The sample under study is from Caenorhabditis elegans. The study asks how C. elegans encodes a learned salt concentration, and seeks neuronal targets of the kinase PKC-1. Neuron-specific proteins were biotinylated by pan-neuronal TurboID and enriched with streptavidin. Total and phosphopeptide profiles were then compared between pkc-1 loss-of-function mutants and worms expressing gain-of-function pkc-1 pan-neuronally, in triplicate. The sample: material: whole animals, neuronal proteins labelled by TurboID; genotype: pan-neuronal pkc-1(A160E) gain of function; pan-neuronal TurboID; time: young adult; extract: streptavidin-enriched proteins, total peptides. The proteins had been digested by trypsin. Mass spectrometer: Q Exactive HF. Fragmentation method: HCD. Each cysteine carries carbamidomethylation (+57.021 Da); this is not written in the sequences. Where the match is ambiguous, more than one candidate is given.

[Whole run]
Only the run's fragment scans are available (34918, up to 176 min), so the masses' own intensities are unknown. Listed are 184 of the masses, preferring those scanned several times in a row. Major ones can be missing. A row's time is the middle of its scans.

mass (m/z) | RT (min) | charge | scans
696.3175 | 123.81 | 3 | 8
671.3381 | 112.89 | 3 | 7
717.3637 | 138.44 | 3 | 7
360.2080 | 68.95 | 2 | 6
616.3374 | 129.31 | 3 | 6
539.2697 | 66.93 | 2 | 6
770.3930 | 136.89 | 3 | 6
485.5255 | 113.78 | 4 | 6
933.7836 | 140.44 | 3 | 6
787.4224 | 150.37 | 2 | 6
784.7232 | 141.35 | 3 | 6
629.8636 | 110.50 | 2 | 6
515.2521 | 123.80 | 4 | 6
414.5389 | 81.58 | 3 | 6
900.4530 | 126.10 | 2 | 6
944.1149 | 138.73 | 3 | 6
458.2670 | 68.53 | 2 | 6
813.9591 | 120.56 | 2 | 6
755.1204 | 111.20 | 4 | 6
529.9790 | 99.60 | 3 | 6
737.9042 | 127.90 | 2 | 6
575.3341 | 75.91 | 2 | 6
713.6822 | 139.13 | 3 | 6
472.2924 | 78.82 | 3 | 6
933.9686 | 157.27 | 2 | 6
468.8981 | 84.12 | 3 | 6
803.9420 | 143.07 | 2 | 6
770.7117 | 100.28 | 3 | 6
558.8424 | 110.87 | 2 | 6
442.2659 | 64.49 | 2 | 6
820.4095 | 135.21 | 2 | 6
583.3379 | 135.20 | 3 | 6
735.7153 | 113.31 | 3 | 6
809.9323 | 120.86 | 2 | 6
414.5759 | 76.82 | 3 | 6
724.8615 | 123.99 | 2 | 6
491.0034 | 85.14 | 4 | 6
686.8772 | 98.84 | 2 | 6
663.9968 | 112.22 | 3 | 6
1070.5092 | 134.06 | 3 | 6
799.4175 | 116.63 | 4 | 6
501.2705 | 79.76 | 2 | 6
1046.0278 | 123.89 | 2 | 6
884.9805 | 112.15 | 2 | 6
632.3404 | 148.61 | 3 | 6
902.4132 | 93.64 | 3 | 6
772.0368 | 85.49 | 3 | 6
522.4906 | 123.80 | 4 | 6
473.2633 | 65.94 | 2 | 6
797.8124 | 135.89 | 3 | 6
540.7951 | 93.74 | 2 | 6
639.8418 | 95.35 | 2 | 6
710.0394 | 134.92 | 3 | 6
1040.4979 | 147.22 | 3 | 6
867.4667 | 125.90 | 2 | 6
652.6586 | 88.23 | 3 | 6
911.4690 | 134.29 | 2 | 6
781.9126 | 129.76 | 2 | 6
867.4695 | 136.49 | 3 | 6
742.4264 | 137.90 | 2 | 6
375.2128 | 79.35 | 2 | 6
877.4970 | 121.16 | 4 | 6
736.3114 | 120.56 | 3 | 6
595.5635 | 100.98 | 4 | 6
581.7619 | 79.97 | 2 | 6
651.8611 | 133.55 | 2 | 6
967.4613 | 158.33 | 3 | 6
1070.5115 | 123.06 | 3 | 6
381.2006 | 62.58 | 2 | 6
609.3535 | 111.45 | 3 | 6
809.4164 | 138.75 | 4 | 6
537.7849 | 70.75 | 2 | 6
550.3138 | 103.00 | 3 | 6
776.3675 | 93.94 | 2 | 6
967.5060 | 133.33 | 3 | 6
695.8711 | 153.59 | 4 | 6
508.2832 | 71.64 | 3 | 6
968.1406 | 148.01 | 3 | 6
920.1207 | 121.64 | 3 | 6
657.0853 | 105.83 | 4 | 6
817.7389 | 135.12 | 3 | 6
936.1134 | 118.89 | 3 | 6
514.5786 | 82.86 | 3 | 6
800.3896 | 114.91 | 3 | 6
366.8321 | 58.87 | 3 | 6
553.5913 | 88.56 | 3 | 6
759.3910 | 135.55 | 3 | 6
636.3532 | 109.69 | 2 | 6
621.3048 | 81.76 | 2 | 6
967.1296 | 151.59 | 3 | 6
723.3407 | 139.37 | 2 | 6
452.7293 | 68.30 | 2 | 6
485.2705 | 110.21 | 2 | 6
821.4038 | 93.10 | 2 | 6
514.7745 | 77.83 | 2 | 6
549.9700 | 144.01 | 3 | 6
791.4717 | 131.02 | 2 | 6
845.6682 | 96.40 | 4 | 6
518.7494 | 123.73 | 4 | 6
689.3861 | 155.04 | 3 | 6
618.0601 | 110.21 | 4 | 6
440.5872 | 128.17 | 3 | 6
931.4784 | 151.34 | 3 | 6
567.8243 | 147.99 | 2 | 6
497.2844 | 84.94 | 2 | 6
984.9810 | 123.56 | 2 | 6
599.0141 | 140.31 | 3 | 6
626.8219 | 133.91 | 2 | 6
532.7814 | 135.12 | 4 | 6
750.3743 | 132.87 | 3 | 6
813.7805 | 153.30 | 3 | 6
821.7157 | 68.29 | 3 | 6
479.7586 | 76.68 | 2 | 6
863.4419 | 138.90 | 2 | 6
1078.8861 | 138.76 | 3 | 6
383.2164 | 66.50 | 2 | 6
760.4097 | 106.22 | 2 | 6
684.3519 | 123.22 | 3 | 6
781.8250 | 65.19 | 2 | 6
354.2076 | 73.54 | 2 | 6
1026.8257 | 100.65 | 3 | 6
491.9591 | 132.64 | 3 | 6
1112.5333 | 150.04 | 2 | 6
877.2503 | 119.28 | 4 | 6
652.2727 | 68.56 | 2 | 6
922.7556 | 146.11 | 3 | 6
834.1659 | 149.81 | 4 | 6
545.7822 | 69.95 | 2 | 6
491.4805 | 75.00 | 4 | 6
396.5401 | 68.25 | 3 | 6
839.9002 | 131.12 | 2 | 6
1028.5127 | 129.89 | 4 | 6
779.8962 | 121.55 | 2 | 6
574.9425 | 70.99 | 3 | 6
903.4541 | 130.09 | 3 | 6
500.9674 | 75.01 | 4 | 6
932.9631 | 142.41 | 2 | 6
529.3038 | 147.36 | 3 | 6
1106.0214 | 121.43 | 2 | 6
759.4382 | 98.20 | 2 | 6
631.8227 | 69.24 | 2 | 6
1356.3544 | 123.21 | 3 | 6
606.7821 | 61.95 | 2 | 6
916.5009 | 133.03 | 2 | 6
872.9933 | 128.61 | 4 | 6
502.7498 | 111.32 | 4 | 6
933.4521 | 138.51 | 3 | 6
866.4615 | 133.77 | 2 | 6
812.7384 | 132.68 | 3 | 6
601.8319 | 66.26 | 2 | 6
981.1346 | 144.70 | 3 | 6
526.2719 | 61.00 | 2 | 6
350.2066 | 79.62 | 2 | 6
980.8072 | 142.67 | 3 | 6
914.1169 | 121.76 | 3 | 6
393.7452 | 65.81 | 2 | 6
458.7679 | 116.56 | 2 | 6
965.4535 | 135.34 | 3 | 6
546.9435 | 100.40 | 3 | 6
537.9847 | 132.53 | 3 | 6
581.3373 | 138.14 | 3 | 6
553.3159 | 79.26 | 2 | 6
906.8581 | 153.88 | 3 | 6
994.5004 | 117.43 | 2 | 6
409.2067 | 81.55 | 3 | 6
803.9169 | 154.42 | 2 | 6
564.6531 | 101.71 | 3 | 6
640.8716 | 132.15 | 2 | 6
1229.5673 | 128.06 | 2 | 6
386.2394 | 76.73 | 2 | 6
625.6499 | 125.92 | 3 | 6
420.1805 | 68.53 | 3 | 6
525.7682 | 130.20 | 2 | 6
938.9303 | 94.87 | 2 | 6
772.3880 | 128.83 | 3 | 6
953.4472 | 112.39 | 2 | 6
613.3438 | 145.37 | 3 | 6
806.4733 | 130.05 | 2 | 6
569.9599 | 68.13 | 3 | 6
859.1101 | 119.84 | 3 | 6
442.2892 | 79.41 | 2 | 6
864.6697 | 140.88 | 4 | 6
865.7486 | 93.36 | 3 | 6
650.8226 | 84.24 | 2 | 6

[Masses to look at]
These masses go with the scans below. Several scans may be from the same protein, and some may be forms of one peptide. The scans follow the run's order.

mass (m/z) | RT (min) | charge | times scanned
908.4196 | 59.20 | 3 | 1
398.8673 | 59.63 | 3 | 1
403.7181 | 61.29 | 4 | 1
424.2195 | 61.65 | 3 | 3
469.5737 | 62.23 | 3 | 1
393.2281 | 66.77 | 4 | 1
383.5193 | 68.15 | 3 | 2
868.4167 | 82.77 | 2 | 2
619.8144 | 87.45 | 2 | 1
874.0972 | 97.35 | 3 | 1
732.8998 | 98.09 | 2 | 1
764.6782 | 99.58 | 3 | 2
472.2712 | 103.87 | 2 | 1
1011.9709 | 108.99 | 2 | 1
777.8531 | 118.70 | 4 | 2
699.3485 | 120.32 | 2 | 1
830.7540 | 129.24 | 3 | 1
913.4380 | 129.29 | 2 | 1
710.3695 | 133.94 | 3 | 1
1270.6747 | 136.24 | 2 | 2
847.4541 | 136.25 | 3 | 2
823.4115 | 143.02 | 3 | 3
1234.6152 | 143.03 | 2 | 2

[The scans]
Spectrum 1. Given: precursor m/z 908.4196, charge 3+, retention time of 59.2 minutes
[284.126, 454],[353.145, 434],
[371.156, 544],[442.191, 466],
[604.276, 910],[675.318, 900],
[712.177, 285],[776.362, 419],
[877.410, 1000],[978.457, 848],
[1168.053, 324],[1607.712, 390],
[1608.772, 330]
Labelled peaks: 604.276: y5 | 675.318: y6 +A | 776.362: y7 +T | 877.410: y8 +T | 978.457: y9 +T | 1607.712: y15 | 1168.053: y23^2 | 284.126: b3-18 | 371.156: b4-18 | 442.191: b5-18
Candidate: (ac)-ASTSAGQNSAAKPDTTNTTTTASNNNR (confidence 0.90)

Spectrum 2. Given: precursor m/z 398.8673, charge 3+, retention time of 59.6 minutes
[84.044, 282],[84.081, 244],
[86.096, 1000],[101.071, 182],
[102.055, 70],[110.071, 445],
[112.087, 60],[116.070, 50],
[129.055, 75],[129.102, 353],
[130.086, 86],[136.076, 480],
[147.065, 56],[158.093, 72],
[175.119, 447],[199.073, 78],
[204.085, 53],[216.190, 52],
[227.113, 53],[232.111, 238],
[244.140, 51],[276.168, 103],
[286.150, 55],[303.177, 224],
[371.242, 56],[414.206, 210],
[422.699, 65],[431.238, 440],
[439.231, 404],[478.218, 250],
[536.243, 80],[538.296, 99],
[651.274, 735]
Labelled peaks: 175.119: y1 +R | 303.177: y2 +Q | 431.238: y3 +Q | 244.140: b2 +SR | 536.243: b4 +YE | 651.274: b5 +D | 158.093: y1-17 | 286.150: y2-17 | 414.206: y3-17 | 227.113: b2-17 | 84.044: E-18 immonium | 86.096: L/I immonium | 101.071: Q immonium | 102.055: E immonium | 112.087: R-17 immonium | 136.076: Y immonium
Candidate: SRYEDIQQR (confidence 0.99)

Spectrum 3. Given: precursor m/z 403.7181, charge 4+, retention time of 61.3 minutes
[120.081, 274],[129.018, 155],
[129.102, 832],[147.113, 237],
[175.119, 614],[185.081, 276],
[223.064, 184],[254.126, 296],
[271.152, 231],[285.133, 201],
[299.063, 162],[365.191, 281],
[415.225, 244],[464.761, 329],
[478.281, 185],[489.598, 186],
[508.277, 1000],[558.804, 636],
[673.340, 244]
Labelled peaks: 175.119: y1 +R | 673.340: y5 | 415.225: y6^2 +R | 464.761: y7^2 +V | 508.277: y8^2 +S | 558.804: y9^2 +T | 271.152: b2 +NR | 254.126: b2-17
Candidate: NRPQTSVRPQCLR (confidence 0.99)

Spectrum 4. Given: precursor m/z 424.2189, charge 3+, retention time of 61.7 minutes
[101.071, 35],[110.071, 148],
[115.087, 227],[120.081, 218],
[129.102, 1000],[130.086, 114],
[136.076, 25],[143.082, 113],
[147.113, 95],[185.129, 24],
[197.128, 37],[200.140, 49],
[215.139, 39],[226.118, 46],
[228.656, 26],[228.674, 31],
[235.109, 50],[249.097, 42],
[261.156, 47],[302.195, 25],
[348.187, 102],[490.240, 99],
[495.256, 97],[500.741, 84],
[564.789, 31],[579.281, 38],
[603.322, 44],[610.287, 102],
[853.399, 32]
Labelled peaks: 147.113: y1 +K | 261.156: y2 +N | 348.187: y3 +S | 495.256: y4 +F | 610.287: y5 +D | 853.399: y7 +DK | 500.741: y8^2 +F | 564.789: y9^2 +K | 143.082: b2 +AA | 129.102: y1-18 | 130.086: y1-17 | 115.087: a2 | 200.140: int(AK) | 235.109: int(FS) | 120.081: F immonium
Candidate: AAKFDKDFSNK (confidence 0.99)

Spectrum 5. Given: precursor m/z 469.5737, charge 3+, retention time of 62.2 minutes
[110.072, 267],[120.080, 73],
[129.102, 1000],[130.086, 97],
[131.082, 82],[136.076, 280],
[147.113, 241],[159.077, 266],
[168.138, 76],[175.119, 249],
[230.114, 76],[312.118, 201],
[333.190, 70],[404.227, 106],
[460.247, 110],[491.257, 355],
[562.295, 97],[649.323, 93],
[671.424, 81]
Labelled peaks: 175.119: y1 +R | 333.190: y3 +SA | 404.227: y4 +A | 491.257: y5 +S | 562.295: y6 +A | 649.323: y7 +S | 230.114: int(ASA)
Candidate: IKDALGCSASASAR (confidence 0.90)

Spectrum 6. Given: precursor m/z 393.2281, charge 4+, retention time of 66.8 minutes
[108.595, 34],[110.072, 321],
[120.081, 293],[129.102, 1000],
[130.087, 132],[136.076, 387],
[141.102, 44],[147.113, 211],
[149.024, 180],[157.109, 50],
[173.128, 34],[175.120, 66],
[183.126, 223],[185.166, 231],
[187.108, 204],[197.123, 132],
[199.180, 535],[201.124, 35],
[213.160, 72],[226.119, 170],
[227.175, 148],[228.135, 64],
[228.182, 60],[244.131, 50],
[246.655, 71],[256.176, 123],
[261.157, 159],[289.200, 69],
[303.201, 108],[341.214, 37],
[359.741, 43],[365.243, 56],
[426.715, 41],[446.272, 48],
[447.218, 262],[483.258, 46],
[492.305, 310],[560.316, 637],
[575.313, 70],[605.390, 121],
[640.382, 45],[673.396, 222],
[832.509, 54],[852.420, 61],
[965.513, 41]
Labelled peaks: 147.113: y1 +K | 261.157: y2 +N | 447.218: y4 +GE | 575.313: y5 +K | 852.420: y7 +NY | 426.715: y7^2 | 965.513: y8 +L | 483.258: y8^2 | 256.176: b2 +RV | 197.123: b3^2 +H | 492.305: b4 +V | 246.655: b4^2 | 605.390: b5 +I | 303.201: b5^2 | 359.741: b6^2 +L | 832.509: b7 +N | 129.102: y1-18 | 130.087: y1-17 | 244.131: y2-17 | 120.081: b2-17^2 | 228.182: a2 | 365.243: a3 | 185.166: int(VI-28) | 199.180: int(IL-28) | 213.160: int(VI) | 227.175: int(IL) | 228.135: int(LN) | 110.072: H immonium | 136.076: Y immonium
Candidate: RVHVILNYKGENK (confidence 0.99)

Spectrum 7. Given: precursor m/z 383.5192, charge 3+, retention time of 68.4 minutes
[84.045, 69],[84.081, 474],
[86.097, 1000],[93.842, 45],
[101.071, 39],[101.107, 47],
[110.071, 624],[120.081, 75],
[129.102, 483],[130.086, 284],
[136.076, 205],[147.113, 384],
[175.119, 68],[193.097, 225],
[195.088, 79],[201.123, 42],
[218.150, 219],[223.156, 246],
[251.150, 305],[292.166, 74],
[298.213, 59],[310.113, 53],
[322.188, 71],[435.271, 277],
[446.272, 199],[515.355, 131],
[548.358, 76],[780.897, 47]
Labelled peaks: nothing assigned
Candidate: unassigned

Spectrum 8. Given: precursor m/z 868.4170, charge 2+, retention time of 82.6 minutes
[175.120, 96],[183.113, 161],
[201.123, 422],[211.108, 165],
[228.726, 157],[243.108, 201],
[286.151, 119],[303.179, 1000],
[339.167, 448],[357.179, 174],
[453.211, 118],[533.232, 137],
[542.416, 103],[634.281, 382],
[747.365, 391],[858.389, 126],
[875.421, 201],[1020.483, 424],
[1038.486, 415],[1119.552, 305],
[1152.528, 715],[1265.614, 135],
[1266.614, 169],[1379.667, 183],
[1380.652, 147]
Labelled peaks: 175.120: y1 +R | 303.179: y2 +Q | 533.232: y4 +DD | 634.281: y5 +T | 747.365: y6 +L | 875.421: y7 +Q | 1038.486: y8 +Y | 1152.528: y9 +N | 1265.614: y10 +L | 1379.667: y11 +N | 357.179: b3 +EVQ | 286.151: y2-17 | 858.389: y7-17 | 1020.483: y8-18 | 211.108: b2-18 | 339.167: b3-18 | 453.211: b4-18 | 201.123: a2 | 243.108: int(QN) | 1266.614: y10+i
Candidate: EVQNLNYQLTDDQR (confidence 0.99)

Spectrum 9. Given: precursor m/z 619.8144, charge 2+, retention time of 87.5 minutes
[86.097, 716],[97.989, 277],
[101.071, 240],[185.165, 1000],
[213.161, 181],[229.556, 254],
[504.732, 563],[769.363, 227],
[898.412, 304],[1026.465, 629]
Labelled peaks: 769.363: y6 | 898.412: y7 +E | 1026.465: y8 +Q | 213.161: b2 +VI | 504.732: y8-18^2 | 185.165: a2 | 86.097: L/I immonium | 101.071: Q immonium
Candidate: VIQECSSLFR (confidence 0.90)

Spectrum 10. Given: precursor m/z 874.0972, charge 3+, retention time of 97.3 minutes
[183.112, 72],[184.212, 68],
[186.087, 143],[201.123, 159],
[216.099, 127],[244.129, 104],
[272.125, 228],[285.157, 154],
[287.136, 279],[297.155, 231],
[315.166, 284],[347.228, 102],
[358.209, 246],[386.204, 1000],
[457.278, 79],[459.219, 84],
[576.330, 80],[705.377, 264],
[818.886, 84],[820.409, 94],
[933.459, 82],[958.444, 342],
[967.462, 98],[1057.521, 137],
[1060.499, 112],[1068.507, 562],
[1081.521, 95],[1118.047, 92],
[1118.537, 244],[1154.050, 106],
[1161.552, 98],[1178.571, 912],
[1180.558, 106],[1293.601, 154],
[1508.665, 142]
Labelled peaks: 347.228: y3 +SLK | 576.330: y5 +QT | 705.377: y6 +E | 820.409: y7 +D | 967.462: y8 +F | 1081.521: y9 +N | 1178.571: y10 +P | 1293.601: y11 +D | 1508.665: y13 +SQ | 818.886: y14^2 +K | 1068.507: y19^2 | 1118.047: y20^2 +V | 201.123: b2 +VT | 315.166: b3 +N | 386.204: b4 +A | 958.444: b18^2 | 1161.552: y10-17 | 183.112: b2-18 | 297.155: b3-18 | 358.209: a4 | 186.087: int(NA) | 216.099: int(TN) | 244.129: int(DK) | 272.125: int(VGD) | 285.157: int(NAV) | 287.136: int(TNA) | 459.219: int(DKSQ)
Candidate: VTNAVGDVIDKSQDPNFDEQTSLK (confidence 0.99)

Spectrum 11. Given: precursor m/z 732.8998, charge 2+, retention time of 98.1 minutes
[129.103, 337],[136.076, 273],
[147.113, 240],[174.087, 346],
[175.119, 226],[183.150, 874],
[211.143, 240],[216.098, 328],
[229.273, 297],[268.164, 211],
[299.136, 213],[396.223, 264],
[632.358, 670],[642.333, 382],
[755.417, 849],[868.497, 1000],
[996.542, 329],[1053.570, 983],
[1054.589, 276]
Labelled peaks: nothing assigned
Candidate: not identified

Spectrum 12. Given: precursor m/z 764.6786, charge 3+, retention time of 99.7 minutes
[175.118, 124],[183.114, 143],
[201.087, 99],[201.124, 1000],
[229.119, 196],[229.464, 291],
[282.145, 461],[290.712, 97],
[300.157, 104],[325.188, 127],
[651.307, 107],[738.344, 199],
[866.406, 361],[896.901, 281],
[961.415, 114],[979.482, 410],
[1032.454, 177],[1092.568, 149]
Labelled peaks: 175.118: y1 +R | 651.307: y5 | 738.344: y6 +S | 866.406: y7 +Q | 979.482: y8 +I | 1092.568: y9 +L | 896.901: y16^2 | 961.415: y17^2 +E | 1032.454: y19^2 +AA | 229.119: b2 +EV | 300.157: b3 +A | 282.145: b3-18 | 201.124: a2 | 201.087: int(AE)
Candidate: EVAAESGCDSGHLIQSFEEAR (confidence 0.99)

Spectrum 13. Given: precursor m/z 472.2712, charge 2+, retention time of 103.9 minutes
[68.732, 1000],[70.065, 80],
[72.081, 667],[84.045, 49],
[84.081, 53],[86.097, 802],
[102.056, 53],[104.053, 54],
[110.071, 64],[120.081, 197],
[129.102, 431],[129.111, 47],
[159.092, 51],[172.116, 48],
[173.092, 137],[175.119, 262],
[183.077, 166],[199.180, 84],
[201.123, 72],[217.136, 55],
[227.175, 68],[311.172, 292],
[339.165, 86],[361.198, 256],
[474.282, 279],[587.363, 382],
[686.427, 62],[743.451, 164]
Labelled peaks: 175.119: y1 +R | 361.198: y2 +W | 474.282: y3 +L | 587.363: y4 +L | 686.427: y5 +V | 743.451: y6 +G | 183.077: b2-18 | 339.165: b4-18 | 102.056: a1 | 173.092: a2 | 199.180: int(LL-28) | 227.175: int(LL) | 72.081: V immonium | 84.045: E-18 immonium | 86.097: L/I immonium | 159.092: W immonium
Candidate: EAGVLLWR (confidence 0.99)

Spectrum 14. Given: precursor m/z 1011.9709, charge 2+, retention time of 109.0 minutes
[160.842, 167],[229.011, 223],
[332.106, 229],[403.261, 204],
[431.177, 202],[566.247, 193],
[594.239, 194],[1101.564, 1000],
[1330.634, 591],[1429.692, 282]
Labelled peaks: 1101.564: y9 | 1330.634: y12 +GGD | 1429.692: y13 +V | 332.106: b3 +ESD | 431.177: b4 +V | 594.239: b5 +Y | 566.247: a5
Candidate: ESDVYVGGDPELNDLCLK (confidence 0.90)

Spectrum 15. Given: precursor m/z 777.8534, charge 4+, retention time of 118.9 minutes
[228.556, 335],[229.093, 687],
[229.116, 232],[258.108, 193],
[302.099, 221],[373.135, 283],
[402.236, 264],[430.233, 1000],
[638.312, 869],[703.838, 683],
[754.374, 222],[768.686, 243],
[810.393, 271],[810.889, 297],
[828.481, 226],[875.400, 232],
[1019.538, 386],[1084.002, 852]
Labelled peaks: 430.233: y7^2 | 638.312: y11^2 | 703.838: y12^2 +M | 810.393: y14^2 +NV | 1084.002: y19^2 | 768.686: y20^3 +H | 258.108: b3 +ADA | 373.135: b4 +D | 229.116: int(DL) | 302.099: int(DAD) | 810.889: y14^2+i
Candidate: ADADLGDFHGETPYNVMFGPDICGPTRR (confidence 0.90)

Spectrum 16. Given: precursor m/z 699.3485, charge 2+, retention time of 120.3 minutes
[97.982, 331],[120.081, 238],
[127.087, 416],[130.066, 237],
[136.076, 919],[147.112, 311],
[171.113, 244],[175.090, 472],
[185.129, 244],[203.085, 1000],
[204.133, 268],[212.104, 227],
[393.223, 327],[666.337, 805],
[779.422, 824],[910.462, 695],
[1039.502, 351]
Labelled peaks: 393.223: y3 +AFR | 666.337: y5 +CL | 779.422: y6 +L | 910.462: y7 +M | 1039.502: y8 +E | 171.113: b2 +LG | 185.129: int(LA) | 120.081: F immonium
Candidate: LGSTEMLCLAFR (confidence 0.99)

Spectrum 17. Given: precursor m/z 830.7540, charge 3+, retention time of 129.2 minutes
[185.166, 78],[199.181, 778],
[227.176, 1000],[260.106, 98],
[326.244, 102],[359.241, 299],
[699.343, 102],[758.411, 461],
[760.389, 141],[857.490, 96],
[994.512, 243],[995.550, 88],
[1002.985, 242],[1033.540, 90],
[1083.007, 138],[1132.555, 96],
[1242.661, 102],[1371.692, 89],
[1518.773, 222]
Labelled peaks: 359.241: y3 +ALR | 758.411: y7 | 857.490: y8 +V | 1242.661: y11 +FTH | 1371.692: y12 +E | 1518.773: y13 +F | 1002.985: y18^2 | 1083.007: y19^2 +C | 1132.555: y20^2 +V | 227.176: b2 +LL | 326.244: b3 +V | 199.181: a2 | 260.106: int(VC)
Candidate: LLVCSNEGVFEFTHVNAVDALR (confidence 0.90)

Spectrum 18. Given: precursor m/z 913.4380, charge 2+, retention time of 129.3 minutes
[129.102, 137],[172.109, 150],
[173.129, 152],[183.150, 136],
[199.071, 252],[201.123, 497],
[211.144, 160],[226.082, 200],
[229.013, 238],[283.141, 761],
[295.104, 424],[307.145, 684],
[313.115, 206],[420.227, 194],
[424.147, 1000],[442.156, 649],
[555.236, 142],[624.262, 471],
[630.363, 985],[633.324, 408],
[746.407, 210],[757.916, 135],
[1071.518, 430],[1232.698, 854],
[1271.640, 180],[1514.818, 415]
Labelled peaks: nothing assigned
Candidate: no reliable match

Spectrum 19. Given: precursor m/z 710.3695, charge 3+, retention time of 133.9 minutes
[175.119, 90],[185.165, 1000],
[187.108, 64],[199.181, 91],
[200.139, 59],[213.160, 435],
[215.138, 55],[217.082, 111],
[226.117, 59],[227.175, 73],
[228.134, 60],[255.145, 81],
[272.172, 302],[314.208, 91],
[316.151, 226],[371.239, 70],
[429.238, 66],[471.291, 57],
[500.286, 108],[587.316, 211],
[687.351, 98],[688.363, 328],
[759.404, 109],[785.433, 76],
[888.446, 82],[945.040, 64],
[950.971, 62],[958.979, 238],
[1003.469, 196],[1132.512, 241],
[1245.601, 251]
Labelled peaks: 175.119: y1 +R | 272.172: y2 +P | 371.239: y3 +V | 500.286: y4 +E | 587.316: y5 +S | 688.363: y6 +T | 759.404: y7 +A | 888.446: y8 +E | 1003.469: y9 +D | 1132.512: y10 +E | 1245.601: y11 +L | 687.351: y12^2 +K | 958.979: y17^2 | 213.160: b2 +VI | 314.208: b3 +T | 429.238: b4 +D | 255.145: y2-17 | 185.165: a2 | 215.138: int(IT) | 217.082: int(TD) | 316.151: int(TDV)
Candidate: VITDVLDKLEDEATSEVPR (confidence 0.99)

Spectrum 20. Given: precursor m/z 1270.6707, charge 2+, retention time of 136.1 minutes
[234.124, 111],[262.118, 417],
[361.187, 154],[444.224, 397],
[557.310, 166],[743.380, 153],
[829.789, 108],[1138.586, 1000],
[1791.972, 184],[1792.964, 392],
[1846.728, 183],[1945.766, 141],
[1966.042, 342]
Labelled peaks: 743.380: y7 | 1138.586: y11 | 1791.972: y17 | 1966.042: y19 +SS | 262.118: b2 +NF | 361.187: b3 +V | 444.224: b4-18 | 557.310: b5-18 | 234.124: a2 | 1792.964: y17+i
Candidate: NFVTISSPLTTQLPQAVGSAYAFK (confidence 0.90)

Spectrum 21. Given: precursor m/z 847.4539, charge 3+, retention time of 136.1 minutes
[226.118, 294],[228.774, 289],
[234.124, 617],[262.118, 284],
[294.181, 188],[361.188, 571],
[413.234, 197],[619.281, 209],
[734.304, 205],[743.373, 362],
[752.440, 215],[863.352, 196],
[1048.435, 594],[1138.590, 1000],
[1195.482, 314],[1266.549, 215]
The same neutral mass as scan 20, at another charge and at about the same time. Shared peaks include that scan's b2, b3, y7 and y11.
Labelled peaks: 294.181: y2 +FK | 743.373: y7 | 1138.590: y11 | 262.118: b2 +NF | 361.188: b3 +V | 234.124: a2 | 226.118: int(PQ)
Candidate: NFVTISSPLTTQLPQAVGSAYAFK (confidence 0.60)
Likely co-fragmented peptide: EAVLLAVSCDAFAFGQEDTNNDR (3+, m/z 848.06): 619.281: y5 | 734.304: y6 | 863.352: y7 | 1048.435: y9

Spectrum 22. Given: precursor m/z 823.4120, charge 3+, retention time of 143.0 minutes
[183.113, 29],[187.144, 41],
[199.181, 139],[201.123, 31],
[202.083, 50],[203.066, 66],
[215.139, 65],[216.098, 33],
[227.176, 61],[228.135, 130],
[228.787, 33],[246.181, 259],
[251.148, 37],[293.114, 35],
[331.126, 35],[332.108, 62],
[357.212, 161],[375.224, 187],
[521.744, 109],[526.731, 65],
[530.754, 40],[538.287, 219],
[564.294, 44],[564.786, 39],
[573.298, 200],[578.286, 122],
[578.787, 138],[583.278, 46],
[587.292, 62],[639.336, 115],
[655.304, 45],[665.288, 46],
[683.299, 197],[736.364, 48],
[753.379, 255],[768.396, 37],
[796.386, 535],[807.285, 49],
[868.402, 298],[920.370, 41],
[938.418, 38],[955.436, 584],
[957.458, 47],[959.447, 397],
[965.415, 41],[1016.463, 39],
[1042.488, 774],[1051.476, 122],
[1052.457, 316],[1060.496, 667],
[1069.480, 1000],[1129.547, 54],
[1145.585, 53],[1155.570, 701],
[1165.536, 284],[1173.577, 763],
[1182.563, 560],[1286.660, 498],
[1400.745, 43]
Labelled peaks: 246.181: y2 +VK | 375.224: y3 +E | 538.287: y4 +Y | 639.336: y5 +T | 753.379: y6 +N | 868.402: y7 +D | 955.436: y8 +S | 1069.480: y9 +N | 1182.563: y10 +L | 203.066: b2 +SD | 332.108: b3 +E | 683.299: b6 +LTH | 796.386: b7 +L | 959.447: b8 +Y | 1060.496: b9 +T | 530.754: b9^2 | 1173.577: b10 +L | 587.292: b10^2 | 1286.660: b11 +I | 357.212: y3-18 | 938.418: y8-17 | 1051.476: y9-18 | 1052.457: y9-17 | 526.731: y9-17^2 | 1165.536: y10-17 | 583.278: y10-17^2 | 665.288: b6-18 | 1042.488: b9-18 | 521.744: b9-18^2 | 1155.570: b10-18 | 578.286: b10-18^2 | 957.458: b17-17^2 | 655.304: a6 | 1145.585: a10 | 187.144: int(LT-28) | 199.181: int(LI-28) | 202.083: int(NS) | 215.139: int(LT) | 216.098: int(NT) | 227.176: int(LI) | 228.135: int(LN) | 251.148: int(HL) | 293.114: int(YE) | 331.126: int(DNT) | 578.787: b10-18^2+i
Candidate: SDELTHLYTLILNSDNTYEVK (confidence 0.99)

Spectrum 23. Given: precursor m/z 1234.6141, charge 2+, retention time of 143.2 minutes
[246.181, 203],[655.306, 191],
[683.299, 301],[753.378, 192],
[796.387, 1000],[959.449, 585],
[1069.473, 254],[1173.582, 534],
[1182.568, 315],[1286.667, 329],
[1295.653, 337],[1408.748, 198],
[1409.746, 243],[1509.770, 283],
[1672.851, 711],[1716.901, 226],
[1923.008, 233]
Same neutral mass as scan 22, in a different charge state and at about the same time. The peaks in common include scan 22's b7, b8, b10, b11, y2, y6, y9 and y10.
Labelled peaks: 246.181: y2 +VK | 753.378: y6 | 1069.473: y9 +NSD | 1182.568: y10 +L | 1295.653: y11 +I | 1408.748: y12 +L | 1509.770: y13 +T | 1672.851: y14 +Y | 1923.008: y16 +HL | 683.299: b6 | 796.387: b7 +L | 959.449: b8 +Y | 1173.582: b10 +TL | 1286.667: b11 +I | 655.306: a6 | 1409.746: y12+i
Candidate: SDELTHLYTLILNSDNTYEVK (confidence 0.99)

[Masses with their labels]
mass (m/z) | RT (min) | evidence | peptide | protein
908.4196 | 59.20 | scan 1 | (ac)-ASTSAGQNSAAKPDTTNTTTTASNNNR | tax-6 (or a close relative)
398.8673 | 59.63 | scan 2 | SRYEDIQQR | ifb-1
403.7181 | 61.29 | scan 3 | NRPQTSVRPQCLR | npp-8
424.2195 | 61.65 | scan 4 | AAKFDKDFSNK | crt-1
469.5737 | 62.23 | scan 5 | IKDALGCSASASAR | npp-8
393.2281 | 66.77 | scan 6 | RVHVILNYKGENK | crt-1
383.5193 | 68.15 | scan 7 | not assigned | -
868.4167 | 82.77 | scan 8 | EVQNLNYQLTDDQR | ifb-1
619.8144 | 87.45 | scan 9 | VIQECSSLFR | tax-6 (or a close relative)
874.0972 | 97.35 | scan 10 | VTNAVGDVIDKSQDPNFDEQTSLK | bckd-1A
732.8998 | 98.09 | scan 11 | not assigned | -
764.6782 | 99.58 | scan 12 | EVAAESGCDSGHLIQSFEEAR | tax-6
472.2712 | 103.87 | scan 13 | EAGVLLWR | bckd-1A
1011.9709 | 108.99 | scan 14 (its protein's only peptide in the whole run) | ESDVYVGGDPELNDLCLK | riok-2 (rests on one peptide)
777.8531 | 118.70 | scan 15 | ADADLGDFHGETPYNVMFGPDICGPTRR | crt-1
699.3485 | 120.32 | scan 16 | LGSTEMLCLAFR | npp-8
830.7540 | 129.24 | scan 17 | LLVCSNEGVFEFTHVNAVDALR | npp-8
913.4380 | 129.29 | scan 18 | not assigned | -
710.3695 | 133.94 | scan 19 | VITDVLDKLEDEATSEVPR | npp-8
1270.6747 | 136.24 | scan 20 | NFVTISSPLTTQLPQAVGSAYAFK | bckd-1A
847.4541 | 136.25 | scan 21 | NFVTISSPLTTQLPQAVGSAYAFK (uncertain) | bckd-1A, if the peptide is right
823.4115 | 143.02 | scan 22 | SDELTHLYTLILNSDNTYEVK | crt-1
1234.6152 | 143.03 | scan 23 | SDELTHLYTLILNSDNTYEVK | crt-1

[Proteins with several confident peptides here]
- Scans 1, 9 and 12: 3 peptides of Isoform a of Serine/threonine-protein phosphatase 2B catalytic subunit (tax-6, Q0G819-2). These scans cover residues 2-28, 89-98 and 472-492 of its 535 residues. 2 of the peptides could also come from a close relative.
- Scans 2 and 8: 2 peptides of Intermediate filament protein ifb-1 (ifb-1, Q19289). These scans cover residues 168-176 and 365-378 of its 589 residues.
- Scans 3, 5, 16, 17 and 19: 5 peptides of Nucleoporin_N domain-containing protein (npp-8, Q95Y15). These scans cover residues 365-377, 488-509, 529-540, 938-956 and 1094-1107 of its 1340 residues.
- Scans 4, 6, 15, 22 and 23: 4 peptides of Calreticulin (crt-1, P27798). These scans cover residues 73-83, 111-150 and 160-180 of its 395 residues.
- Scans 10, 13 and 20: 3 peptides of 2-oxoisovalerate dehydrogenase subunit alpha, mitochondrial (bckd-1A, O45924). These scans cover residues 64-87, 143-150 and 184-207 of its 431 residues. Scan 21 may belong here too.